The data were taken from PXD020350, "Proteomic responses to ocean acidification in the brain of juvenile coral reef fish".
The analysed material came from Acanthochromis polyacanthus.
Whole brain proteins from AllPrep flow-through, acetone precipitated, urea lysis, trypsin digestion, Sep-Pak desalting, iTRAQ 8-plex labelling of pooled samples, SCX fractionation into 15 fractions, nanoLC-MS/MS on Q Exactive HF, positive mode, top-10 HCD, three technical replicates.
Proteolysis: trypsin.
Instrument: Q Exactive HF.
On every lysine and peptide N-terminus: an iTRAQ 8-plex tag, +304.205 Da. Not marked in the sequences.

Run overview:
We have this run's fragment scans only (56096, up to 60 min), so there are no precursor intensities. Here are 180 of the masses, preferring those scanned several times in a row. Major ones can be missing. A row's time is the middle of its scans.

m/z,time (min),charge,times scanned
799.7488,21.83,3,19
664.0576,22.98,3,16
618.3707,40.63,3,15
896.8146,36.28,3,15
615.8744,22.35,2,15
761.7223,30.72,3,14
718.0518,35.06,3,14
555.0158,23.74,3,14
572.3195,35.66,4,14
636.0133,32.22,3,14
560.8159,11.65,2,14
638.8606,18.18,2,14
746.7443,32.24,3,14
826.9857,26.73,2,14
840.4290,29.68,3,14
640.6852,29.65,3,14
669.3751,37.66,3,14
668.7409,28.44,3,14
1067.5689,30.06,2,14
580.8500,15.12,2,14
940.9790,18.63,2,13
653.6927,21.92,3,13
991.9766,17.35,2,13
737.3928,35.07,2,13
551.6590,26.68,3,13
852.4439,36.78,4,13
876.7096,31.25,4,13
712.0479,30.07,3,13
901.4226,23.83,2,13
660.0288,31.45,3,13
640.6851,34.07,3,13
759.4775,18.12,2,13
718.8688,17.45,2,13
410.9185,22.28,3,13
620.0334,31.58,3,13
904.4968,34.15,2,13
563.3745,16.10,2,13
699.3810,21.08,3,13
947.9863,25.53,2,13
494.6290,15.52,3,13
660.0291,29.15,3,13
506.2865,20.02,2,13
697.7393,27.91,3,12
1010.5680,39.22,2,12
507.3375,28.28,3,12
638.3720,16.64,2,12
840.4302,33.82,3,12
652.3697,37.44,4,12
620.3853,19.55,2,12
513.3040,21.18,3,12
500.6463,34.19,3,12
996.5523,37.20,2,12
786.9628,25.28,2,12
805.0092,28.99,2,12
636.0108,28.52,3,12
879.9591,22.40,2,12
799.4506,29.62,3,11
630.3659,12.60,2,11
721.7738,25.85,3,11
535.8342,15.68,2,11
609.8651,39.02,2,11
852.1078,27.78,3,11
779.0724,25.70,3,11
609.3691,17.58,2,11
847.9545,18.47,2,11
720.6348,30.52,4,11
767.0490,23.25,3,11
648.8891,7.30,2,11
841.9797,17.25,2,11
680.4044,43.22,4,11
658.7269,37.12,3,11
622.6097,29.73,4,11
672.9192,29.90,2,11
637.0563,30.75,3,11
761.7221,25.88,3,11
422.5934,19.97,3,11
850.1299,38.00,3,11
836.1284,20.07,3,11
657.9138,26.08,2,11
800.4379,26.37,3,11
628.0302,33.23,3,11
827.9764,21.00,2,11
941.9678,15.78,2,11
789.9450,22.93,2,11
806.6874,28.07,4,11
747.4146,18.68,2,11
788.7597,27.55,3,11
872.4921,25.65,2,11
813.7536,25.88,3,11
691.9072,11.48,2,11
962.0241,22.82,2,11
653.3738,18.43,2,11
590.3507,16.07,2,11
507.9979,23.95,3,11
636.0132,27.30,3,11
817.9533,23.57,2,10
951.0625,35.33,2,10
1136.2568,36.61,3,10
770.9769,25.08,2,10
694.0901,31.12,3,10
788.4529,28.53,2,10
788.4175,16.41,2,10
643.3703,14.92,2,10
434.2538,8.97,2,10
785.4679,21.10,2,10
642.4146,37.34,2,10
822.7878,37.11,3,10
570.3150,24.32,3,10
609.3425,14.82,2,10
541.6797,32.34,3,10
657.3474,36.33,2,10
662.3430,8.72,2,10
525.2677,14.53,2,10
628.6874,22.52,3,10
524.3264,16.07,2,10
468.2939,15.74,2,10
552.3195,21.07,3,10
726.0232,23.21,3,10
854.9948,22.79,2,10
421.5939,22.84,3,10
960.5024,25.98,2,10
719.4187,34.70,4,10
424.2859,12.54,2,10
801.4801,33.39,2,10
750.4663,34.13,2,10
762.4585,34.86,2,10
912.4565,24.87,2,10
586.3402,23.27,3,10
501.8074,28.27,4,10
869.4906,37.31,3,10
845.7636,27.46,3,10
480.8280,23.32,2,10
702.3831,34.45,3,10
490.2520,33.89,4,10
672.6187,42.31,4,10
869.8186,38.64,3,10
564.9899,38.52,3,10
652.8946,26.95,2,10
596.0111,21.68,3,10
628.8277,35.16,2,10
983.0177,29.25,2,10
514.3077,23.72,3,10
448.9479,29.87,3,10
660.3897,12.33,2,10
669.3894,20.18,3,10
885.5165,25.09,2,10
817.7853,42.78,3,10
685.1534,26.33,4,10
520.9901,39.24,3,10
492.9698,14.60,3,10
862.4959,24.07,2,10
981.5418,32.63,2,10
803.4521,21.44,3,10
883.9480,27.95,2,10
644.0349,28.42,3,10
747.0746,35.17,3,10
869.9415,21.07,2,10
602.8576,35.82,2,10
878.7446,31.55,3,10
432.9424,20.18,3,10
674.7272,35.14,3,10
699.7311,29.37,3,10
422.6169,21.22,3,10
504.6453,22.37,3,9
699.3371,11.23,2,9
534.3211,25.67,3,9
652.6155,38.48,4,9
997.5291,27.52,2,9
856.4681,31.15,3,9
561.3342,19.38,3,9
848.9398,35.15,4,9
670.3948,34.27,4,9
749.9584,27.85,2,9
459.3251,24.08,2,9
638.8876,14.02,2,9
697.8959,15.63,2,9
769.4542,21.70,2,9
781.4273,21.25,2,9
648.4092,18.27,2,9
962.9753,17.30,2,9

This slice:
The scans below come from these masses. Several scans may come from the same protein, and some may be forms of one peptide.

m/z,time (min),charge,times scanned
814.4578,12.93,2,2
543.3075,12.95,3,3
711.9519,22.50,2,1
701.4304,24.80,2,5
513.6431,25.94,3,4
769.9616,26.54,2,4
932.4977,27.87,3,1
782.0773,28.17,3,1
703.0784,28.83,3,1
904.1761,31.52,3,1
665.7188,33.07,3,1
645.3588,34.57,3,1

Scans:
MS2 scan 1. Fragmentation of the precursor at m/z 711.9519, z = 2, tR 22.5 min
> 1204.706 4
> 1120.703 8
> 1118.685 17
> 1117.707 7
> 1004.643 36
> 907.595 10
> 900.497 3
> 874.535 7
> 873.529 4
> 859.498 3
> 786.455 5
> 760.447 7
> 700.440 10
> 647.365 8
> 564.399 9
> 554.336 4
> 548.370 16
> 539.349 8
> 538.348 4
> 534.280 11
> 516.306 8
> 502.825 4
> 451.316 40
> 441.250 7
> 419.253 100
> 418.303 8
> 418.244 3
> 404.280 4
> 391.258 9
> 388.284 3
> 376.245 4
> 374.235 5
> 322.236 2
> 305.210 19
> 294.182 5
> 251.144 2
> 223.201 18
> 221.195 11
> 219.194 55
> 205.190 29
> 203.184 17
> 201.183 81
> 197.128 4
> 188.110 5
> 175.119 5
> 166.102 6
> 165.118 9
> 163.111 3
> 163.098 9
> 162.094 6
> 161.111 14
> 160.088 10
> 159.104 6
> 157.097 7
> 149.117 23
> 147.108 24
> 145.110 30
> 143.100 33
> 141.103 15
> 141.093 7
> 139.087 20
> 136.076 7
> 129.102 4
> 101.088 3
Leading candidate: NPPVFLK 90%
Source protein: Fumarylacetoacetate hydrolase domain containing 2A (A0A3Q1FR34)
Ion assignments:
> 1204.706 4 "unknown"
> 1120.703 8 "unknown"
> 1118.685 17 "unknown"
> 1117.707 7 "unknown"
> 1004.643 36 "y6"
> 907.595 10 "y5"
> 900.497 3 "unknown"
> 874.535 7 "unknown"
> 873.529 4 "unknown"
> 859.498 3 "b5"
> 786.455 5 "unknown"
> 760.447 7 "unknown"
> 700.440 10 "unknown"
> 647.365 8 "unknown"
> 564.399 9 "y2"
> 554.336 4 "internal PPVFL"
> 548.370 16 "unknown"
> 539.349 8 "unknown"
> 538.348 4 "unknown"
> 534.280 11 "unknown"
> 516.306 8 "b2"
> 502.825 4 "y6(2+)"
> 451.316 40 "y1"
> 441.250 7 "internal PPVF"
> 419.253 100 "b1"
> 418.303 8 "unknown"
> 418.244 3 "unknown"
> 404.280 4 "unknown"
> 391.258 9 "a1"
> 388.284 3 "unknown"
> 376.245 4 "unknown"
> 374.235 5 "unknown"
> 322.236 2 "unknown"
> 305.210 19 "whole tag"
> 294.182 5 "internal PPV"
> 251.144 2 "unknown"
> 223.201 18 "unknown"
> 221.195 11 "unknown"
> 219.194 55 "unknown"
> 205.190 29 "unknown"
> 203.184 17 "unknown"
> 201.183 81 "unknown"
> 197.128 4 "unknown"
> 188.110 5 "unknown"
> 175.119 5 "unknown"
> 166.102 6 "unknown"
> 165.118 9 "unknown"
> 163.111 3 "unknown"
> 163.098 9 "unknown"
> 162.094 6 "unknown"
> 161.111 14 "unknown"
> 160.088 10 "unknown"
> 159.104 6 "unknown"
> 157.097 7 "unknown"
> 149.117 23 "unknown"
> 147.108 24 "unknown"
> 145.110 30 "unknown"
> 143.100 33 "unknown"
> 141.103 15 "unknown"
> 141.093 7 "unknown"
> 139.087 20 "unknown"
> 136.076 7 "unknown"
> 129.102 4 "unknown"
> 101.088 3 "unknown"

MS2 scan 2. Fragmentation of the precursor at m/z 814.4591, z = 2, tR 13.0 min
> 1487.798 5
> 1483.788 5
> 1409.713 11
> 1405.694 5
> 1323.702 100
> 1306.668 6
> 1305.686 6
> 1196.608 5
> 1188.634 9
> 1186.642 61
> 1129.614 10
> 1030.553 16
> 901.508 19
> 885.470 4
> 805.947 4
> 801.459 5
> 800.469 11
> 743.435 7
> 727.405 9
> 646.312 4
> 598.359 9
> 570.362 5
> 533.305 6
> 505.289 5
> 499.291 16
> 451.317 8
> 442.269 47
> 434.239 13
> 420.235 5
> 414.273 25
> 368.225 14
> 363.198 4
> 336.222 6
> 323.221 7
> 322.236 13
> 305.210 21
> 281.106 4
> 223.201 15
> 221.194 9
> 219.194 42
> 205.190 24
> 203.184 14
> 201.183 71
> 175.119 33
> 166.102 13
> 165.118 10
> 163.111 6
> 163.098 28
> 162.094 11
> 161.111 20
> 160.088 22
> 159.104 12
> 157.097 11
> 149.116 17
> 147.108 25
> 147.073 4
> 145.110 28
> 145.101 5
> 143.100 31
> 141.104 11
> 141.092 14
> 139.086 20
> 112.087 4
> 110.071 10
Leading candidate: HGVETGPIVASTR 99%
Source protein: Thymopoietin b (A0A3Q1GGP7)
Ion assignments:
> 1487.798 5 "unknown"
> 1483.788 5 "unknown"
> 1409.713 11 "unknown"
> 1405.694 5 "unknown"
> 1323.702 100 "unknown"
> 1306.668 6 "unknown"
> 1305.686 6 "unknown"
> 1196.608 5 "unknown"
> 1188.634 9 "unknown"
> 1186.642 61 "y12"
> 1129.614 10 "y11"
> 1030.553 16 "y10"
> 901.508 19 "y9"
> 885.470 4 "b6"
> 805.947 4 "p-17(2+)"
> 801.459 5 "unknown"
> 800.469 11 "y8"
> 743.435 7 "y7"
> 727.405 9 "b4"
> 646.312 4 "unknown"
> 598.359 9 "b3"
> 570.362 5 "a3"
> 533.305 6 "y5"
> 505.289 5 "unknown"
> 499.291 16 "b2"
> 451.317 8 "unknown"
> 442.269 47 "b1"
> 434.239 13 "y4"
> 420.235 5 "unknown"
> 414.273 25 "a1"
> 368.225 14 "unknown"
> 363.198 4 "y3"
> 336.222 6 "unknown"
> 323.221 7 "unknown"
> 322.236 13 "unknown"
> 305.210 21 "whole tag"
> 281.106 4 "unknown"
> 223.201 15 "unknown"
> 221.194 9 "unknown"
> 219.194 42 "unknown"
> 205.190 24 "unknown"
> 203.184 14 "unknown"
> 201.183 71 "unknown"
> 175.119 33 "y1"
> 166.102 13 "unknown"
> 165.118 10 "unknown"
> 163.111 6 "unknown"
> 163.098 28 "unknown"
> 162.094 11 "unknown"
> 161.111 20 "unknown"
> 160.088 22 "unknown"
> 159.104 12 "unknown"
> 157.097 11 "unknown"
> 149.116 17 "unknown"
> 147.108 25 "unknown"
> 147.073 4 "unknown"
> 145.110 28 "unknown"
> 145.101 5 "unknown"
> 143.100 31 "unknown"
> 141.104 11 "unknown"
> 141.092 14 "unknown"
> 139.086 20 "unknown"
> 112.087 4 "immonium R-17"
> 110.071 10 "immonium H"

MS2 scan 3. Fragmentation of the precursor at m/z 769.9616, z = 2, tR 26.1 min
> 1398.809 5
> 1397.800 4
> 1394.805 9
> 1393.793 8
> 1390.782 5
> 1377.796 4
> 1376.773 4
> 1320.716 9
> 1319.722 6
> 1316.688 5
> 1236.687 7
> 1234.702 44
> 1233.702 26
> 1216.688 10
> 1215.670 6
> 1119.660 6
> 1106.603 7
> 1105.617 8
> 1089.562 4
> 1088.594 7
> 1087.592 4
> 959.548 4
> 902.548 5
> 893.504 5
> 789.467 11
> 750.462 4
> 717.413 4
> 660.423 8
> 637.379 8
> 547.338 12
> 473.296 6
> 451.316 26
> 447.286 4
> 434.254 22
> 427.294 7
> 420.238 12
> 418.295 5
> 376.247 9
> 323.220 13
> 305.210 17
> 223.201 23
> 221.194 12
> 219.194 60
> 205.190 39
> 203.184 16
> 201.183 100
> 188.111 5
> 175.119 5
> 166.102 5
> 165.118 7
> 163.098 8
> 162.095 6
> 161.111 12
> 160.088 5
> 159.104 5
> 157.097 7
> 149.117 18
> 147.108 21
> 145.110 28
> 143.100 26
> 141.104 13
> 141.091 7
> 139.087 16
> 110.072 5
Leading candidate: ELLELGEK 90%
Source protein: Fumarylacetoacetate hydrolase domain containing 2A (A0A3Q1FR34)
Ion assignments:
> 1398.809 5 "unknown"
> 1397.800 4 "unknown"
> 1394.805 9 "unknown"
> 1393.793 8 "unknown"
> 1390.782 5 "unknown"
> 1377.796 4 "unknown"
> 1376.773 4 "unknown"
> 1320.716 9 "unknown"
> 1319.722 6 "unknown"
> 1316.688 5 "unknown"
> 1236.687 7 "unknown"
> 1234.702 44 "unknown"
> 1233.702 26 "unknown"
> 1216.688 10 "unknown"
> 1215.670 6 "unknown"
> 1119.660 6 "unknown"
> 1106.603 7 "unknown"
> 1105.617 8 "unknown"
> 1089.562 4 "unknown"
> 1088.594 7 "unknown"
> 1087.592 4 "unknown"
> 959.548 4 "unknown"
> 902.548 5 "b5"
> 893.504 5 "unknown"
> 789.467 11 "b4"
> 750.462 4 "y4"
> 717.413 4 "unknown"
> 660.423 8 "b3"
> 637.379 8 "y3"
> 547.338 12 "b2"
> 473.296 6 "unknown"
> 451.316 26 "y1"
> 447.286 4 "unknown"
> 434.254 22 "b1"
> 427.294 7 "unknown"
> 420.238 12 "unknown"
> 418.295 5 "unknown"
> 376.247 9 "unknown"
> 323.220 13 "unknown"
> 305.210 17 "whole tag"
> 223.201 23 "unknown"
> 221.194 12 "unknown"
> 219.194 60 "unknown"
> 205.190 39 "unknown"
> 203.184 16 "unknown"
> 201.183 100 "unknown"
> 188.111 5 "unknown"
> 175.119 5 "unknown"
> 166.102 5 "unknown"
> 165.118 7 "unknown"
> 163.098 8 "unknown"
> 162.095 6 "unknown"
> 161.111 12 "unknown"
> 160.088 5 "unknown"
> 159.104 5 "unknown"
> 157.097 7 "unknown"
> 149.117 18 "unknown"
> 147.108 21 "unknown"
> 145.110 28 "unknown"
> 143.100 26 "unknown"
> 141.104 13 "unknown"
> 141.091 7 "unknown"
> 139.087 16 "unknown"
> 110.072 5 "unknown"

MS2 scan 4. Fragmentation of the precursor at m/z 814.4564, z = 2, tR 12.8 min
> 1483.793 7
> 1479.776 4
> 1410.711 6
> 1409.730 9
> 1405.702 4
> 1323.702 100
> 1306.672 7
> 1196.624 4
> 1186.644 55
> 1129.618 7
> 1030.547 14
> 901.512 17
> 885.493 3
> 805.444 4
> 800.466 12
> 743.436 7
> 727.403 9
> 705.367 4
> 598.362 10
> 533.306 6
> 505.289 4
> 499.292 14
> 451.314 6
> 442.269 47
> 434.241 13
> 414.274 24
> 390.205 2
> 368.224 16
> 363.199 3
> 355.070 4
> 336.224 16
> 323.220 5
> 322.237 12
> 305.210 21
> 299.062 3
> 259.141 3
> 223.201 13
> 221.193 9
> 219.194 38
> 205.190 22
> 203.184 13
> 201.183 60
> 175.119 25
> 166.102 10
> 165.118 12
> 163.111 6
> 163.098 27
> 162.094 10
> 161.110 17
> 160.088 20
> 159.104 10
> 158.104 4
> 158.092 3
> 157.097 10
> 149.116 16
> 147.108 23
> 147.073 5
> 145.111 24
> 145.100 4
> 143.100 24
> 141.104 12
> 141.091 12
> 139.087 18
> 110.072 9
Same precursor as scan 2 and at about the same time. The peaks in common include that scan's y4, y5, y7, y8, y9, y10, y11 and y12.
Leading candidate: HGVETGPIVASTR 99%
Source protein: Thymopoietin b (A0A3Q1GGP7)
Ion assignments:
> 1483.793 7 "unknown"
> 1479.776 4 "unknown"
> 1410.711 6 "unknown"
> 1409.730 9 "unknown"
> 1405.702 4 "unknown"
> 1323.702 100 "unknown"
> 1306.672 7 "unknown"
> 1196.624 4 "unknown"
> 1186.644 55 "y12"
> 1129.618 7 "y11"
> 1030.547 14 "y10"
> 901.512 17 "y9"
> 885.493 3 "unknown"
> 805.444 4 "p-18(2+)"
> 800.466 12 "y8"
> 743.436 7 "y7"
> 727.403 9 "b4"
> 705.367 4 "unknown"
> 598.362 10 "b3"
> 533.306 6 "y5"
> 505.289 4 "unknown"
> 499.292 14 "b2"
> 451.314 6 "unknown"
> 442.269 47 "b1"
> 434.241 13 "y4"
> 414.274 24 "a1"
> 390.205 2 "unknown"
> 368.224 16 "unknown"
> 363.199 3 "y3"
> 355.070 4 "unknown"
> 336.224 16 "unknown"
> 323.220 5 "unknown"
> 322.237 12 "unknown"
> 305.210 21 "whole tag"
> 299.062 3 "unknown"
> 259.141 3 "y2-17"
> 223.201 13 "unknown"
> 221.193 9 "unknown"
> 219.194 38 "unknown"
> 205.190 22 "unknown"
> 203.184 13 "unknown"
> 201.183 60 "unknown"
> 175.119 25 "y1"
> 166.102 10 "unknown"
> 165.118 12 "unknown"
> 163.111 6 "unknown"
> 163.098 27 "unknown"
> 162.094 10 "unknown"
> 161.110 17 "unknown"
> 160.088 20 "unknown"
> 159.104 10 "unknown"
> 158.104 4 "unknown"
> 158.092 3 "y1-17"
> 157.097 10 "unknown"
> 149.116 16 "unknown"
> 147.108 23 "unknown"
> 147.073 5 "unknown"
> 145.111 24 "unknown"
> 145.100 4 "unknown"
> 143.100 24 "unknown"
> 141.104 12 "unknown"
> 141.091 12 "unknown"
> 139.087 18 "unknown"
> 110.072 9 "immonium H"

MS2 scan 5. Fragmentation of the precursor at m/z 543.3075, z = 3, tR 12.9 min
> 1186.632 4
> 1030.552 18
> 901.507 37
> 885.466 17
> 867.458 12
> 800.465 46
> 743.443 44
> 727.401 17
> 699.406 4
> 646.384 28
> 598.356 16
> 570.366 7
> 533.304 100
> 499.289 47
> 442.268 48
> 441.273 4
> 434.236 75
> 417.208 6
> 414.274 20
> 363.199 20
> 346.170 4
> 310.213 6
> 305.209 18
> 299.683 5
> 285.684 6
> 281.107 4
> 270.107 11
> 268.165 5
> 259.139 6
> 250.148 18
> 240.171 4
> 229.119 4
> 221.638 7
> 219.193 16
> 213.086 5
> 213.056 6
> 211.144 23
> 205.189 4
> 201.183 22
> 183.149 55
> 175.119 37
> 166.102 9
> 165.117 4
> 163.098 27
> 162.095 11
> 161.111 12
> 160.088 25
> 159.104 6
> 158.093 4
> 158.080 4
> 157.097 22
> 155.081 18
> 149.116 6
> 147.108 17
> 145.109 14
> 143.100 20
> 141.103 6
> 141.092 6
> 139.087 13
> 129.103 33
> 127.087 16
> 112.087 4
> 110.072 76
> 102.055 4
Same neutral mass as scan 4, in a different charge state and at about the same time. The peaks in common include that scan's y3, y4, y5, y7, y8, y9, y10 and y12.
Leading candidate: HGVETGPIVASTR 99%
Source protein: Thymopoietin b (A0A3Q1GGP7)
Ion assignments:
> 1186.632 4 "y12"
> 1030.552 18 "y10"
> 901.507 37 "y9"
> 885.466 17 "b6"
> 867.458 12 "b6-18"
> 800.465 46 "y8"
> 743.443 44 "y7"
> 727.401 17 "b4"
> 699.406 4 "a4"
> 646.384 28 "y6"
> 598.356 16 "b3"
> 570.366 7 "a3"
> 533.304 100 "y5"
> 499.289 47 "b2"
> 442.268 48 "b1"
> 441.273 4 "unknown"
> 434.236 75 "y4"
> 417.208 6 "y4-17"
> 414.274 20 "a1"
> 363.199 20 "y3"
> 346.170 4 "y3-17"
> 310.213 6 "internal PIV"
> 305.209 18 "whole tag"
> 299.683 5 "b3(2+)"
> 285.684 6 "unknown"
> 281.107 4 "unknown"
> 270.107 11 "unknown"
> 268.165 5 "internal GPI"
> 259.139 6 "y2-17"
> 250.148 18 "b2(2+)"
> 240.171 4 "unknown"
> 229.119 4 "internal VE"
> 221.638 7 "b1(2+)"
> 219.193 16 "unknown"
> 213.086 5 "unknown"
> 213.056 6 "unknown"
> 211.144 23 "internal PI"
> 205.189 4 "unknown"
> 201.183 22 "unknown"
> 183.149 55 "internal PI-28"
> 175.119 37 "y1"
> 166.102 9 "unknown"
> 165.117 4 "unknown"
> 163.098 27 "unknown"
> 162.095 11 "unknown"
> 161.111 12 "unknown"
> 160.088 25 "unknown"
> 159.104 6 "unknown"
> 158.093 4 "y1-17"
> 158.080 4 "unknown"
> 157.097 22 "internal GV"
> 155.081 18 "internal GP"
> 149.116 6 "unknown"
> 147.108 17 "unknown"
> 145.109 14 "unknown"
> 143.100 20 "unknown"
> 141.103 6 "unknown"
> 141.092 6 "unknown"
> 139.087 13 "unknown"
> 129.103 33 "internal GV-28"
> 127.087 16 "internal GP-28"
> 112.087 4 "immonium R-17"
> 110.072 76 "immonium H"
> 102.055 4 "immonium E"

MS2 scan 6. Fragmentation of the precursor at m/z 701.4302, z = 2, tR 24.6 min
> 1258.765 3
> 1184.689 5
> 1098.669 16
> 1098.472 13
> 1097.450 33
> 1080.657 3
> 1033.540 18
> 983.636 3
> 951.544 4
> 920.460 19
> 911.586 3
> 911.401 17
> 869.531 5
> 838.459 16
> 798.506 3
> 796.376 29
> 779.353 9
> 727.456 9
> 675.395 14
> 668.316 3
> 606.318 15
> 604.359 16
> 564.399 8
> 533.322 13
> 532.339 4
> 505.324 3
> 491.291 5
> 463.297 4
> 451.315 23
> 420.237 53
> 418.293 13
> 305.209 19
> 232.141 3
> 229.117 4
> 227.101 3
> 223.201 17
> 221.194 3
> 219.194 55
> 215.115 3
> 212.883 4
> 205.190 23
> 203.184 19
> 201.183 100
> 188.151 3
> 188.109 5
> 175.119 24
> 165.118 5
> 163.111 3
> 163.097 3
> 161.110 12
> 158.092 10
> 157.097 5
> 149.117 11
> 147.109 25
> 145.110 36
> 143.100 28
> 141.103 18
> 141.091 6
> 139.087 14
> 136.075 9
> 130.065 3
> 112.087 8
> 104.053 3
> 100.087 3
Leading candidate: DIAAYIK 50%; or DLAAYLK 50%
The sequence fits with Ile and with Leu.
Source protein: Dynein light chain (A0A3Q1ED86)
Ion assignments (best match):
> 1258.765 3 "unknown"
> 1184.689 5 "unknown"
> 1098.669 16 "unknown"
> 1098.472 13 "unknown"
> 1097.450 33 "unknown"
> 1080.657 3 "unknown"
> 1033.540 18 "unknown"
> 983.636 3 "unknown"
> 951.544 4 "b6"
> 920.460 19 "unknown"
> 911.586 3 "unknown"
> 911.401 17 "unknown"
> 869.531 5 "y5"
> 838.459 16 "b5"
> 798.506 3 "y4"
> 796.376 29 "unknown"
> 779.353 9 "unknown"
> 727.456 9 "y3"
> 675.395 14 "b4"
> 668.316 3 "unknown"
> 606.318 15 "unknown"
> 604.359 16 "b3"
> 564.399 8 "y2"
> 533.322 13 "b2"
> 532.339 4 "unknown"
> 505.324 3 "a2"
> 491.291 5 "unknown"
> 463.297 4 "unknown"
> 451.315 23 "y1"
> 420.237 53 "b1"
> 418.293 13 "unknown"
> 305.209 19 "whole tag"
> 232.141 3 "unknown"
> 229.117 4 "unknown"
> 227.101 3 "unknown"
> 223.201 17 "unknown"
> 221.194 3 "unknown"
> 219.194 55 "unknown"
> 215.115 3 "unknown"
> 212.883 4 "unknown"
> 205.190 23 "unknown"
> 203.184 19 "unknown"
> 201.183 100 "unknown"
> 188.151 3 "unknown"
> 188.109 5 "unknown"
> 175.119 24 "unknown"
> 165.118 5 "unknown"
> 163.111 3 "unknown"
> 163.097 3 "unknown"
> 161.110 12 "unknown"
> 158.092 10 "unknown"
> 157.097 5 "unknown"
> 149.117 11 "unknown"
> 147.109 25 "unknown"
> 145.110 36 "unknown"
> 143.100 28 "unknown"
> 141.103 18 "unknown"
> 141.091 6 "unknown"
> 139.087 14 "unknown"
> 136.075 9 "immonium Y"
> 130.065 3 "unknown"
> 112.087 8 "unknown"
> 104.053 3 "unknown"
> 100.087 3 "unknown"

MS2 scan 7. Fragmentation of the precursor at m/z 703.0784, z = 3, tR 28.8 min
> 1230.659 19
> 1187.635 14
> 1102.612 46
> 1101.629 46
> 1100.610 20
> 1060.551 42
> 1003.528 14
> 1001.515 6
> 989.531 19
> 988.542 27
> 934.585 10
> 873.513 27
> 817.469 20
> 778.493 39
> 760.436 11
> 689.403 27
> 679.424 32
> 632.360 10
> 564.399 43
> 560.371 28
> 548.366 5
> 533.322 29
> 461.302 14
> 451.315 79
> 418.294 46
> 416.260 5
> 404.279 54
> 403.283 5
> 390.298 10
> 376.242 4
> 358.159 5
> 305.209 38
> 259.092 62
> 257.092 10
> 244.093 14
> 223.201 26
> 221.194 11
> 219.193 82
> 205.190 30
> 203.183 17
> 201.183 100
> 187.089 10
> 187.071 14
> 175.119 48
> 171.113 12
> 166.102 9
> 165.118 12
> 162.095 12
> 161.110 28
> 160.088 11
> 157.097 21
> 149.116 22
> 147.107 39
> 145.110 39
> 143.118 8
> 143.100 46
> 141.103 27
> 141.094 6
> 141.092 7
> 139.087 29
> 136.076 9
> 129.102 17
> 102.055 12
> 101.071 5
Leading candidate: VGVEQGEGLGVVDLK 99%
Source protein: Fumarylacetoacetate hydrolase domain containing 2A (A0A3Q1FR34)
Ion assignments:
> 1230.659 19 "b10"
> 1187.635 14 "unknown"
> 1102.612 46 "unknown"
> 1101.629 46 "unknown"
> 1100.610 20 "unknown"
> 1060.551 42 "b8"
> 1003.528 14 "b7"
> 1001.515 6 "unknown"
> 989.531 19 "unknown"
> 988.542 27 "unknown"
> 934.585 10 "y6"
> 873.513 27 "unknown"
> 817.469 20 "b5"
> 778.493 39 "y4"
> 760.436 11 "unknown"
> 689.403 27 "b4"
> 679.424 32 "y3"
> 632.360 10 "unknown"
> 564.399 43 "y2"
> 560.371 28 "b3"
> 548.366 5 "unknown"
> 533.322 29 "unknown"
> 461.302 14 "b2"
> 451.315 79 "y1"
> 418.294 46 "unknown"
> 416.260 5 "unknown"
> 404.279 54 "b1"
> 403.283 5 "unknown"
> 390.298 10 "unknown"
> 376.242 4 "unknown"
> 358.159 5 "unknown"
> 305.209 38 "whole tag"
> 259.092 62 "unknown"
> 257.092 10 "unknown"
> 244.093 14 "internal GEG"
> 223.201 26 "unknown"
> 221.194 11 "unknown"
> 219.193 82 "unknown"
> 205.190 30 "unknown"
> 203.183 17 "unknown"
> 201.183 100 "unknown"
> 187.089 10 "unknown"
> 187.071 14 "unknown"
> 175.119 48 "unknown"
> 171.113 12 "unknown"
> 166.102 9 "unknown"
> 165.118 12 "unknown"
> 162.095 12 "unknown"
> 161.110 28 "unknown"
> 160.088 11 "unknown"
> 157.097 21 "unknown"
> 149.116 22 "unknown"
> 147.107 39 "unknown"
> 145.110 39 "unknown"
> 143.118 8 "unknown"
> 143.100 46 "unknown"
> 141.103 27 "unknown"
> 141.094 6 "unknown"
> 141.092 7 "unknown"
> 139.087 29 "unknown"
> 136.076 9 "unknown"
> 129.102 17 "unknown"
> 102.055 12 "immonium E"
> 101.071 5 "immonium Q"

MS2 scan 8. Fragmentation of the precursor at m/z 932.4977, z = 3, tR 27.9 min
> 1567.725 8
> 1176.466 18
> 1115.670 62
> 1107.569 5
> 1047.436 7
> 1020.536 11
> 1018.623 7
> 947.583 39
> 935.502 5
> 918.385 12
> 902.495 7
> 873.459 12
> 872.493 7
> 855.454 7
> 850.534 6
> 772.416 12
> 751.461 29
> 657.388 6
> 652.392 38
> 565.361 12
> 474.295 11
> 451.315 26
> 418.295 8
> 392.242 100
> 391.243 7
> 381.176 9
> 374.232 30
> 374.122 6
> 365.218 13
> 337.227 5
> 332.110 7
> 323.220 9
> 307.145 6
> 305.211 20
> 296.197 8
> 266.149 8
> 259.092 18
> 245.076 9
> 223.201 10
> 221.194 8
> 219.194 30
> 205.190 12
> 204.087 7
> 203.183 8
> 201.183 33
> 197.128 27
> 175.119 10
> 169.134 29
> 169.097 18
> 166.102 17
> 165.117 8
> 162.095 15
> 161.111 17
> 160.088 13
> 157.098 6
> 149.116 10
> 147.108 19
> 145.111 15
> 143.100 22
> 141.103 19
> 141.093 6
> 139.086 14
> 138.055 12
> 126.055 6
Leading candidate: SPPADTFSSDEELPAPVVSNK 90%
Source protein: Thymopoietin b (A0A3Q1GGP7)
Ion assignments:
> 1567.725 8 "b12"
> 1176.466 18 "unknown"
> 1115.670 62 "y8"
> 1107.569 5 "b8"
> 1047.436 7 "unknown"
> 1020.536 11 "b7"
> 1018.623 7 "y7"
> 947.583 39 "y6"
> 935.502 5 "unknown"
> 918.385 12 "unknown"
> 902.495 7 "unknown"
> 873.459 12 "b6"
> 872.493 7 "unknown"
> 855.454 7 "b6-18"
> 850.534 6 "y5"
> 772.416 12 "b5"
> 751.461 29 "y4"
> 657.388 6 "b4"
> 652.392 38 "y3"
> 565.361 12 "y2"
> 474.295 11 "y6(2+)"
> 451.315 26 "y1"
> 418.295 8 "unknown"
> 392.242 100 "b1"
> 391.243 7 "unknown"
> 381.176 9 "internal PPAD"
> 374.232 30 "unknown"
> 374.122 6 "internal DEE"
> 365.218 13 "internal PAPV"
> 337.227 5 "unknown"
> 332.110 7 "internal SDE"
> 323.220 9 "unknown"
> 307.145 6 "unknown"
> 305.211 20 "whole tag"
> 296.197 8 "internal PVV"
> 266.149 8 "internal PPA"
> 259.092 18 "unknown"
> 245.076 9 "unknown"
> 223.201 10 "unknown"
> 221.194 8 "unknown"
> 219.194 30 "unknown"
> 205.190 12 "unknown"
> 204.087 7 "unknown"
> 203.183 8 "unknown"
> 201.183 33 "unknown"
> 197.128 27 "unknown"
> 175.119 10 "unknown"
> 169.134 29 "unknown"
> 169.097 18 "unknown"
> 166.102 17 "unknown"
> 165.117 8 "unknown"
> 162.095 15 "unknown"
> 161.111 17 "unknown"
> 160.088 13 "unknown"
> 157.098 6 "unknown"
> 149.116 10 "unknown"
> 147.108 19 "unknown"
> 145.111 15 "unknown"
> 143.100 22 "unknown"
> 141.103 19 "unknown"
> 141.093 6 "unknown"
> 139.086 14 "unknown"
> 138.055 12 "unknown"
> 126.055 6 "unknown"

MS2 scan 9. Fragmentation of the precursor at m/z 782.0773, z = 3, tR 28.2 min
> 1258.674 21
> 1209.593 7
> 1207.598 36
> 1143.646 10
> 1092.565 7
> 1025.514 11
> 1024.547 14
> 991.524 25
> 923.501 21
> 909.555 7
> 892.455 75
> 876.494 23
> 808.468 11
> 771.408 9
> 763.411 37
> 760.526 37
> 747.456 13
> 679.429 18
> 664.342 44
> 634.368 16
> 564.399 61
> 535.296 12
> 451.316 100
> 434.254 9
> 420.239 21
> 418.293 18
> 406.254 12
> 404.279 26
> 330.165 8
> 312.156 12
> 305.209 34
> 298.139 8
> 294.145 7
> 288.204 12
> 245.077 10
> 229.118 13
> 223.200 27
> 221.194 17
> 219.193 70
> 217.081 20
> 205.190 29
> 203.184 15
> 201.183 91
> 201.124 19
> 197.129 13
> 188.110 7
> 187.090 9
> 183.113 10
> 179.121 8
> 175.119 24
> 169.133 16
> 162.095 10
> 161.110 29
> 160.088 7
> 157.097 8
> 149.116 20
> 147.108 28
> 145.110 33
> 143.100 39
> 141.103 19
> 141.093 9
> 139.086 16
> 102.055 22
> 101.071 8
Leading candidate: TEEVEVTDLTDEDLK 99%
Source protein: Thymopoietin b (A0A3Q1GGP7)
Ion assignments:
> 1258.674 21 "unknown"
> 1209.593 7 "unknown"
> 1207.598 36 "b8"
> 1143.646 10 "unknown"
> 1092.565 7 "b7"
> 1025.514 11 "unknown"
> 1024.547 14 "y6"
> 991.524 25 "b6"
> 923.501 21 "y5"
> 909.555 7 "unknown"
> 892.455 75 "b5"
> 876.494 23 "unknown"
> 808.468 11 "y4"
> 771.408 9 "unknown"
> 763.411 37 "b4"
> 760.526 37 "unknown"
> 747.456 13 "unknown"
> 679.429 18 "y3"
> 664.342 44 "b3"
> 634.368 16 "unknown"
> 564.399 61 "y2"
> 535.296 12 "b2"
> 451.316 100 "y1"
> 434.254 9 "unknown"
> 420.239 21 "unknown"
> 418.293 18 "unknown"
> 406.254 12 "b1"
> 404.279 26 "unknown"
> 330.165 8 "internal EVT"
> 312.156 12 "internal EVT-18"
> 305.209 34 "whole tag"
> 298.139 8 "unknown"
> 294.145 7 "unknown"
> 288.204 12 "unknown"
> 245.077 10 "unknown"
> 229.118 13 "unknown"
> 223.200 27 "unknown"
> 221.194 17 "unknown"
> 219.193 70 "unknown"
> 217.081 20 "unknown"
> 205.190 29 "unknown"
> 203.184 15 "unknown"
> 201.183 91 "unknown"
> 201.124 19 "unknown"
> 197.129 13 "unknown"
> 188.110 7 "unknown"
> 187.090 9 "unknown"
> 183.113 10 "unknown"
> 179.121 8 "unknown"
> 175.119 24 "unknown"
> 169.133 16 "unknown"
> 162.095 10 "unknown"
> 161.110 29 "unknown"
> 160.088 7 "unknown"
> 157.097 8 "unknown"
> 149.116 20 "unknown"
> 147.108 28 "unknown"
> 145.110 33 "unknown"
> 143.100 39 "unknown"
> 141.103 19 "unknown"
> 141.093 9 "unknown"
> 139.086 16 "unknown"
> 102.055 22 "immonium E"
> 101.071 8 "unknown"

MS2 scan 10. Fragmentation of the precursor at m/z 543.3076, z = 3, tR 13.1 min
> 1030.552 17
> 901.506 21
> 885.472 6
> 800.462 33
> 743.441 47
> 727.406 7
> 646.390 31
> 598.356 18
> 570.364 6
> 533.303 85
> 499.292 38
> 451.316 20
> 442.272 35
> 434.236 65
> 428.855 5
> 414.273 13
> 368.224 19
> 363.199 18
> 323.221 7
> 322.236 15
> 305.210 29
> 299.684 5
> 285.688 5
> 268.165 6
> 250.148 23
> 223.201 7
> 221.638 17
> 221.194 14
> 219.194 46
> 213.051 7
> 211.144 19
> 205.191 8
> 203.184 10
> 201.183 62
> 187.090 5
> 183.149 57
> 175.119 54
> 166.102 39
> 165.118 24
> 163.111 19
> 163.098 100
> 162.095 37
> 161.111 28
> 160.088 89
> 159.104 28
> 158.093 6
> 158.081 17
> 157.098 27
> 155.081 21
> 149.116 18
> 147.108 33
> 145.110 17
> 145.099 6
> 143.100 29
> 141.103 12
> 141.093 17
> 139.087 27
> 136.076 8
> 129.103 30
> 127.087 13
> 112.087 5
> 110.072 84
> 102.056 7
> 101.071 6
Same precursor as scan 5 and at about the same time. Recurring here: that scan's y3, y4, y5, y6, y7, y8, y9 and y10.
Leading candidate: HGVETGPIVASTR 99%
Source protein: Thymopoietin b (A0A3Q1GGP7)
Ion assignments:
> 1030.552 17 "y10"
> 901.506 21 "y9"
> 885.472 6 "b6"
> 800.462 33 "y8"
> 743.441 47 "y7"
> 727.406 7 "b4"
> 646.390 31 "y6"
> 598.356 18 "b3"
> 570.364 6 "a3"
> 533.303 85 "y5"
> 499.292 38 "b2"
> 451.316 20 "unknown"
> 442.272 35 "b1"
> 434.236 65 "y4"
> 428.855 5 "unknown"
> 414.273 13 "a1"
> 368.224 19 "unknown"
> 363.199 18 "y3"
> 323.221 7 "unknown"
> 322.236 15 "unknown"
> 305.210 29 "whole tag"
> 299.684 5 "b3(2+)"
> 285.688 5 "unknown"
> 268.165 6 "internal GPI"
> 250.148 23 "b2(2+)"
> 223.201 7 "unknown"
> 221.638 17 "b1(2+)"
> 221.194 14 "unknown"
> 219.194 46 "unknown"
> 213.051 7 "unknown"
> 211.144 19 "unknown"
> 205.191 8 "unknown"
> 203.184 10 "unknown"
> 201.183 62 "unknown"
> 187.090 5 "unknown"
> 183.149 57 "unknown"
> 175.119 54 "y1"
> 166.102 39 "unknown"
> 165.118 24 "unknown"
> 163.111 19 "unknown"
> 163.098 100 "unknown"
> 162.095 37 "unknown"
> 161.111 28 "unknown"
> 160.088 89 "unknown"
> 159.104 28 "unknown"
> 158.093 6 "y1-17"
> 158.081 17 "unknown"
> 157.098 27 "unknown"
> 155.081 21 "unknown"
> 149.116 18 "unknown"
> 147.108 33 "unknown"
> 145.110 17 "unknown"
> 145.099 6 "unknown"
> 143.100 29 "unknown"
> 141.103 12 "unknown"
> 141.093 17 "unknown"
> 139.087 27 "unknown"
> 136.076 8 "unknown"
> 129.103 30 "unknown"
> 127.087 13 "unknown"
> 112.087 5 "immonium R-17"
> 110.072 84 "immonium H"
> 102.056 7 "immonium E"
> 101.071 6 "unknown"

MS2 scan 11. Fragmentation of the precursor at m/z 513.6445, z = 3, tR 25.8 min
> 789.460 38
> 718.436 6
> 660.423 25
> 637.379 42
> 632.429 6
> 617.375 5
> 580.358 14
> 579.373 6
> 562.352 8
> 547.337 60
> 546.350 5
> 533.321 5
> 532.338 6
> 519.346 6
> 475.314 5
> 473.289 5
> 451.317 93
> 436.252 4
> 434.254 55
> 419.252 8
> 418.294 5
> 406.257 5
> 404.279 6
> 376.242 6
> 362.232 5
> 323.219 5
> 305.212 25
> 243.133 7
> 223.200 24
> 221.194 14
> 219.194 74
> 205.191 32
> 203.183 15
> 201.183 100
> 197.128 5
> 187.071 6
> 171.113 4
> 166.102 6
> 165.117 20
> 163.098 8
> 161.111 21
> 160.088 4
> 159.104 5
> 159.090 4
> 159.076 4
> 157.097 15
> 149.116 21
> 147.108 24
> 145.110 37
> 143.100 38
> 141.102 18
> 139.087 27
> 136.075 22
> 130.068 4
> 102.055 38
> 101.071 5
Same neutral mass as scan 3, in a different charge state and at about the same time. Recurring here: scan 3's b1, b2, b3, b4, y1 and y3.
Leading candidate: ELLELGEK 99%
Source protein: Fumarylacetoacetate hydrolase domain containing 2A (A0A3Q1FR34)
Ion assignments:
> 789.460 38 "b4"
> 718.436 6 "unknown"
> 660.423 25 "b3"
> 637.379 42 "y3"
> 632.429 6 "a3"
> 617.375 5 "unknown"
> 580.358 14 "y2"
> 579.373 6 "unknown"
> 562.352 8 "y2-18"
> 547.337 60 "b2"
> 546.350 5 "unknown"
> 533.321 5 "unknown"
> 532.338 6 "unknown"
> 519.346 6 "a2"
> 475.314 5 "unknown"
> 473.289 5 "unknown"
> 451.317 93 "y1"
> 436.252 4 "unknown"
> 434.254 55 "b1"
> 419.252 8 "unknown"
> 418.294 5 "unknown"
> 406.257 5 "a1"
> 404.279 6 "unknown"
> 376.242 6 "unknown"
> 362.232 5 "unknown"
> 323.219 5 "unknown"
> 305.212 25 "whole tag"
> 243.133 7 "unknown"
> 223.200 24 "unknown"
> 221.194 14 "unknown"
> 219.194 74 "unknown"
> 205.191 32 "unknown"
> 203.183 15 "unknown"
> 201.183 100 "unknown"
> 197.128 5 "unknown"
> 187.071 6 "unknown"
> 171.113 4 "unknown"
> 166.102 6 "unknown"
> 165.117 20 "unknown"
> 163.098 8 "unknown"
> 161.111 21 "unknown"
> 160.088 4 "unknown"
> 159.104 5 "unknown"
> 159.090 4 "unknown"
> 159.076 4 "unknown"
> 157.097 15 "unknown"
> 149.116 21 "unknown"
> 147.108 24 "unknown"
> 145.110 37 "unknown"
> 143.100 38 "unknown"
> 141.102 18 "unknown"
> 139.087 27 "unknown"
> 136.075 22 "unknown"
> 130.068 4 "unknown"
> 102.055 38 "immonium E"
> 101.071 5 "unknown"

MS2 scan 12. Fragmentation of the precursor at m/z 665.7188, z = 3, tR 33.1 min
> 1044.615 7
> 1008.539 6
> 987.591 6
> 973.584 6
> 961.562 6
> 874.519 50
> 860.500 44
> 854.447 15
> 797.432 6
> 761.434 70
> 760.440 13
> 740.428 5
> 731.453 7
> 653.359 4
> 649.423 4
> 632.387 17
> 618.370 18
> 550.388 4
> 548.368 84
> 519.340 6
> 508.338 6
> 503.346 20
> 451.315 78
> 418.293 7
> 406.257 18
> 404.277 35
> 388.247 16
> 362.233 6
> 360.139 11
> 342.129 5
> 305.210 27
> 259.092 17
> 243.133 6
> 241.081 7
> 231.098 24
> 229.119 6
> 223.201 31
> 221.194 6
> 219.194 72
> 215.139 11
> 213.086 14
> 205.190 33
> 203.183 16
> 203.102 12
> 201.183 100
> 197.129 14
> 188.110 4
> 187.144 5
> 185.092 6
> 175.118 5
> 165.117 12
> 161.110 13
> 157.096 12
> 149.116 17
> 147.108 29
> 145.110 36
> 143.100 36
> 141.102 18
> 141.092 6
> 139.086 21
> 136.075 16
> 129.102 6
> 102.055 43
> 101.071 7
Leading candidate: VVEEIITEETPK 99%
Source protein: Thymopoietin b (A0A3Q1GGP7)
Ion assignments:
> 1044.615 7 "unknown"
> 1008.539 6 "y6"
> 987.591 6 "b6"
> 973.584 6 "unknown"
> 961.562 6 "unknown"
> 874.519 50 "b5"
> 860.500 44 "unknown"
> 854.447 15 "unknown"
> 797.432 6 "unknown"
> 761.434 70 "b4"
> 760.440 13 "y4-18"
> 740.428 5 "unknown"
> 731.453 7 "unknown"
> 653.359 4 "unknown"
> 649.423 4 "y3"
> 632.387 17 "b3"
> 618.370 18 "unknown"
> 550.388 4 "unknown"
> 548.368 84 "y2"
> 519.340 6 "unknown"
> 508.338 6 "unknown"
> 503.346 20 "b2"
> 451.315 78 "y1"
> 418.293 7 "unknown"
> 406.257 18 "unknown"
> 404.277 35 "b1"
> 388.247 16 "unknown"
> 362.233 6 "unknown"
> 360.139 11 "internal TEE"
> 342.129 5 "internal TEE-18"
> 305.210 27 "whole tag"
> 259.092 17 "unknown"
> 243.133 6 "unknown"
> 241.081 7 "unknown"
> 231.098 24 "unknown"
> 229.119 6 "unknown"
> 223.201 31 "unknown"
> 221.194 6 "unknown"
> 219.194 72 "unknown"
> 215.139 11 "unknown"
> 213.086 14 "unknown"
> 205.190 33 "unknown"
> 203.183 16 "unknown"
> 203.102 12 "unknown"
> 201.183 100 "unknown"
> 197.129 14 "unknown"
> 188.110 4 "unknown"
> 187.144 5 "unknown"
> 185.092 6 "unknown"
> 175.118 5 "unknown"
> 165.117 12 "unknown"
> 161.110 13 "unknown"
> 157.096 12 "unknown"
> 149.116 17 "unknown"
> 147.108 29 "unknown"
> 145.110 36 "unknown"
> 143.100 36 "unknown"
> 141.102 18 "unknown"
> 141.092 6 "unknown"
> 139.086 21 "unknown"
> 136.075 16 "unknown"
> 129.102 6 "unknown"
> 102.055 43 "immonium E"
> 101.071 7 "unknown"

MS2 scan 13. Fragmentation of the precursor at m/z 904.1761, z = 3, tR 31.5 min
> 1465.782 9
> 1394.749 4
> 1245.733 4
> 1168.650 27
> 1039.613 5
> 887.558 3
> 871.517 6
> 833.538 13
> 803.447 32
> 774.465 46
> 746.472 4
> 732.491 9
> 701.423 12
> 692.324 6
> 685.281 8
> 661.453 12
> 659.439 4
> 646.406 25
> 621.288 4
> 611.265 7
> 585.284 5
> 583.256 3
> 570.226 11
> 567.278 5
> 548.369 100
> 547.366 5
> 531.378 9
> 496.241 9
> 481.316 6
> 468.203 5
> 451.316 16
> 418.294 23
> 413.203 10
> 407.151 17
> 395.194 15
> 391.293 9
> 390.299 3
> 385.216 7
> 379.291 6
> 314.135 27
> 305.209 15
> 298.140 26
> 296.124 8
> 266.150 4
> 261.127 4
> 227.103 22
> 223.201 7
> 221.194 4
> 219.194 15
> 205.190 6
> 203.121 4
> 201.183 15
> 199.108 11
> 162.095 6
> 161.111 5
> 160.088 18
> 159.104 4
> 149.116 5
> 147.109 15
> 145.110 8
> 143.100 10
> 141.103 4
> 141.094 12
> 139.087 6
Leading candidate: LLDQPPAEPEAPTDVTALPK 99%
Source protein: Thymopoietin b (A0A3Q1GGP7)
Ion assignments:
> 1465.782 9 "b11"
> 1394.749 4 "b10"
> 1245.733 4 "y9"
> 1168.650 27 "b8"
> 1039.613 5 "b7"
> 887.558 3 "unknown"
> 871.517 6 "b5"
> 833.538 13 "y5"
> 803.447 32 "unknown"
> 774.465 46 "b4"
> 746.472 4 "a4"
> 732.491 9 "y4"
> 701.423 12 "unknown"
> 692.324 6 "unknown"
> 685.281 8 "unknown"
> 661.453 12 "y3"
> 659.439 4 "unknown"
> 646.406 25 "b3"
> 621.288 4 "internal PPAEPE"
> 611.265 7 "internal PEAPTD"
> 585.284 5 "internal PTDVTA"
> 583.256 3 "unknown"
> 570.226 11 "unknown"
> 567.278 5 "unknown"
> 548.369 100 "y2"
> 547.366 5 "unknown"
> 531.378 9 "b2"
> 496.241 9 "internal PEAPT"
> 481.316 6 "unknown"
> 468.203 5 "unknown"
> 451.316 16 "y1"
> 418.294 23 "b1"
> 413.203 10 "internal PTDV"
> 407.151 17 "unknown"
> 395.194 15 "internal PPAE"
> 391.293 9 "unknown"
> 390.299 3 "a1"
> 385.216 7 "unknown"
> 379.291 6 "unknown"
> 314.135 27 "internal PTD"
> 305.209 15 "whole tag"
> 298.140 26 "internal PAE"
> 296.124 8 "internal PTD-18"
> 266.150 4 "internal PPA"
> 261.127 4 "unknown"
> 227.103 22 "internal EP"
> 223.201 7 "unknown"
> 221.194 4 "unknown"
> 219.194 15 "unknown"
> 205.190 6 "unknown"
> 203.121 4 "unknown"
> 201.183 15 "unknown"
> 199.108 11 "internal PT"
> 162.095 6 "unknown"
> 161.111 5 "unknown"
> 160.088 18 "unknown"
> 159.104 4 "unknown"
> 149.116 5 "unknown"
> 147.109 15 "unknown"
> 145.110 8 "unknown"
> 143.100 10 "unknown"
> 141.103 4 "unknown"
> 141.094 12 "unknown"
> 139.087 6 "unknown"

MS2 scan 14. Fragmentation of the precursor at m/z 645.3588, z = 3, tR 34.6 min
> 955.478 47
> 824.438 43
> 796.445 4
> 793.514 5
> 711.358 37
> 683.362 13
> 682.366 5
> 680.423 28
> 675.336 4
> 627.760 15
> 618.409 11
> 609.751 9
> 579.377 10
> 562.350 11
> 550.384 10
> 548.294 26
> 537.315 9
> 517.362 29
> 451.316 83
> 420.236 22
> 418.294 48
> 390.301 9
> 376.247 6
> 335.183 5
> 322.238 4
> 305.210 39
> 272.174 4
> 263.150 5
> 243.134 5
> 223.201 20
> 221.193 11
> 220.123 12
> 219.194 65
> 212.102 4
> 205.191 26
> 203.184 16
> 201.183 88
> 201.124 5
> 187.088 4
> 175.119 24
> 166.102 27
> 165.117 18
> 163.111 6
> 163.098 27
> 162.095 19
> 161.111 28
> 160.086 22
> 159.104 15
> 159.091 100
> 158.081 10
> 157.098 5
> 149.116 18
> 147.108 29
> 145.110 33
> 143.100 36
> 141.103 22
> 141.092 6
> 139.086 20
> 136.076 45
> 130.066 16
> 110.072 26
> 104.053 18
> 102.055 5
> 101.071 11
Leading candidate: DQYLMWLTQK 99%
Source protein: Phosphatidylinositol 3-kinase regulatory subunit alpha (A0A3Q1GCA3)
Ion assignments:
> 955.478 47 "b5"
> 824.438 43 "b4"
> 796.445 4 "a4"
> 793.514 5 "y4"
> 711.358 37 "b3"
> 683.362 13 "a3"
> 682.366 5 "unknown"
> 680.423 28 "y3"
> 675.336 4 "unknown"
> 627.760 15 "unknown"
> 618.409 11 "unknown"
> 609.751 9 "unknown"
> 579.377 10 "y2"
> 562.350 11 "y2-17"
> 550.384 10 "unknown"
> 548.294 26 "b2"
> 537.315 9 "unknown"
> 517.362 29 "unknown"
> 451.316 83 "y1"
> 420.236 22 "b1"
> 418.294 48 "unknown"
> 390.301 9 "unknown"
> 376.247 6 "unknown"
> 335.183 5 "unknown"
> 322.238 4 "unknown"
> 305.210 39 "whole tag"
> 272.174 4 "unknown"
> 263.150 5 "unknown"
> 243.134 5 "unknown"
> 223.201 20 "unknown"
> 221.193 11 "unknown"
> 220.123 12 "unknown"
> 219.194 65 "unknown"
> 212.102 4 "unknown"
> 205.191 26 "unknown"
> 203.184 16 "unknown"
> 201.183 88 "unknown"
> 201.124 5 "unknown"
> 187.088 4 "unknown"
> 175.119 24 "unknown"
> 166.102 27 "unknown"
> 165.117 18 "unknown"
> 163.111 6 "unknown"
> 163.098 27 "unknown"
> 162.095 19 "unknown"
> 161.111 28 "unknown"
> 160.086 22 "unknown"
> 159.104 15 "unknown"
> 159.091 100 "immonium W"
> 158.081 10 "unknown"
> 157.098 5 "unknown"
> 149.116 18 "unknown"
> 147.108 29 "unknown"
> 145.110 33 "unknown"
> 143.100 36 "unknown"
> 141.103 22 "unknown"
> 141.092 6 "unknown"
> 139.086 20 "unknown"
> 136.076 45 "immonium Y"
> 130.066 16 "unknown"
> 110.072 26 "unknown"
> 104.053 18 "immonium M"
> 102.055 5 "unknown"
> 101.071 11 "immonium Q"

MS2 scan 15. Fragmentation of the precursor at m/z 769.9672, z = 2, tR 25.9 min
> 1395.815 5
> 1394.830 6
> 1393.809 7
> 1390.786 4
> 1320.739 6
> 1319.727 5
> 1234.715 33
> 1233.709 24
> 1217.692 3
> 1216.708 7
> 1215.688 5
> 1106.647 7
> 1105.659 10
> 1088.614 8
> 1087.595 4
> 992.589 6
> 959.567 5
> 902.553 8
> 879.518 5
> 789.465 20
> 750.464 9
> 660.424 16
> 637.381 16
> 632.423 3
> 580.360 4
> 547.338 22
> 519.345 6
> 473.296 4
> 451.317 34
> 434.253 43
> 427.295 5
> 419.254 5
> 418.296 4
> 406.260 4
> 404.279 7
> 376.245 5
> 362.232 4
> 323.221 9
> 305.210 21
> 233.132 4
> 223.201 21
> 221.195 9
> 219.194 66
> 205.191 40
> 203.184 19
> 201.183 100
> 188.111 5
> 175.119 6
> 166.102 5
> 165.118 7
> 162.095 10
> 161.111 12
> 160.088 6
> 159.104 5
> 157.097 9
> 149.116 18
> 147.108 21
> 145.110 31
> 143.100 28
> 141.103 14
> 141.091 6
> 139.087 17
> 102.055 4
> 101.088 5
The same neutral mass as scan 11, at another charge and at about the same time. Shared peaks include scan 11's b1, b2, b3, b4, y1, y2 and y3.
Leading candidate: ELLELGEK 99%
Source protein: Fumarylacetoacetate hydrolase domain containing 2A (A0A3Q1FR34)
Ion assignments:
> 1395.815 5 "unknown"
> 1394.830 6 "unknown"
> 1393.809 7 "unknown"
> 1390.786 4 "unknown"
> 1320.739 6 "unknown"
> 1319.727 5 "unknown"
> 1234.715 33 "unknown"
> 1233.709 24 "unknown"
> 1217.692 3 "unknown"
> 1216.708 7 "unknown"
> 1215.688 5 "unknown"
> 1106.647 7 "unknown"
> 1105.659 10 "unknown"
> 1088.614 8 "b7"
> 1087.595 4 "unknown"
> 992.589 6 "y6"
> 959.567 5 "b6"
> 902.553 8 "b5"
> 879.518 5 "y5"
> 789.465 20 "b4"
> 750.464 9 "y4"
> 660.424 16 "b3"
> 637.381 16 "y3"
> 632.423 3 "a3"
> 580.360 4 "y2"
> 547.338 22 "b2"
> 519.345 6 "a2"
> 473.296 4 "unknown"
> 451.317 34 "y1"
> 434.253 43 "b1"
> 427.295 5 "unknown"
> 419.254 5 "unknown"
> 418.296 4 "unknown"
> 406.260 4 "a1"
> 404.279 7 "unknown"
> 376.245 5 "unknown"
> 362.232 4 "unknown"
> 323.221 9 "unknown"
> 305.210 21 "whole tag"
> 233.132 4 "unknown"
> 223.201 21 "unknown"
> 221.195 9 "unknown"
> 219.194 66 "unknown"
> 205.191 40 "unknown"
> 203.184 19 "unknown"
> 201.183 100 "unknown"
> 188.111 5 "unknown"
> 175.119 6 "unknown"
> 166.102 5 "unknown"
> 165.118 7 "unknown"
> 162.095 10 "unknown"
> 161.111 12 "unknown"
> 160.088 6 "unknown"
> 159.104 5 "unknown"
> 157.097 9 "unknown"
> 149.116 18 "unknown"
> 147.108 21 "unknown"
> 145.110 31 "unknown"
> 143.100 28 "unknown"
> 141.103 14 "unknown"
> 141.091 6 "unknown"
> 139.087 17 "unknown"
> 102.055 4 "immonium E"
> 101.088 5 "unknown"

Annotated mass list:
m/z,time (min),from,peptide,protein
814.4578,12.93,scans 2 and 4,HGVETGPIVASTR,Thymopoietin b (A0A3Q1GGP7)
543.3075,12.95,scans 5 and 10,HGVETGPIVASTR,Thymopoietin b (A0A3Q1GGP7)
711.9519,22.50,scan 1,NPPVFLK,Fumarylacetoacetate hydrolase domain containing 2A (A0A3Q1FR34)
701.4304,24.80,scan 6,DIAAYIK (I or L uncertain),Dynein light chain (A0A3Q1ED86)
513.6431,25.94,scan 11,ELLELGEK,Fumarylacetoacetate hydrolase domain containing 2A (A0A3Q1FR34)
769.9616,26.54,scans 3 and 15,ELLELGEK,Fumarylacetoacetate hydrolase domain containing 2A (A0A3Q1FR34)
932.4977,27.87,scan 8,SPPADTFSSDEELPAPVVSNK,Thymopoietin b (A0A3Q1GGP7)
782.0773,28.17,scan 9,TEEVEVTDLTDEDLK,Thymopoietin b (A0A3Q1GGP7)
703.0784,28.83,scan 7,VGVEQGEGLGVVDLK,Fumarylacetoacetate hydrolase domain containing 2A (A0A3Q1FR34)
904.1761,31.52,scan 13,LLDQPPAEPEAPTDVTALPK,Thymopoietin b (A0A3Q1GGP7)
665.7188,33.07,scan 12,VVEEIITEETPK,Thymopoietin b (A0A3Q1GGP7)
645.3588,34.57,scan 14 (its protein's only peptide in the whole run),DQYLMWLTQK,Phosphatidylinositol 3-kinase regulatory subunit alpha (A0A3Q1GCA3) (rests on one peptide)

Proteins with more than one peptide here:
- Scans 1, 3, 7, 11 and 15: 3 peptides of Fumarylacetoacetate hydrolase domain containing 2A (A0A3Q1FR34). These scans cover residues 51-65, 77-84 and 297-303 of its 323 residues.
- Scans 2, 4, 5, 8, 9, 10, 12 and 13: 5 peptides of Thymopoietin b (A0A3Q1GGP7). These scans cover residues 53-73, 89-103, 109-121, 131-150 and 207-218 of its 367 residues.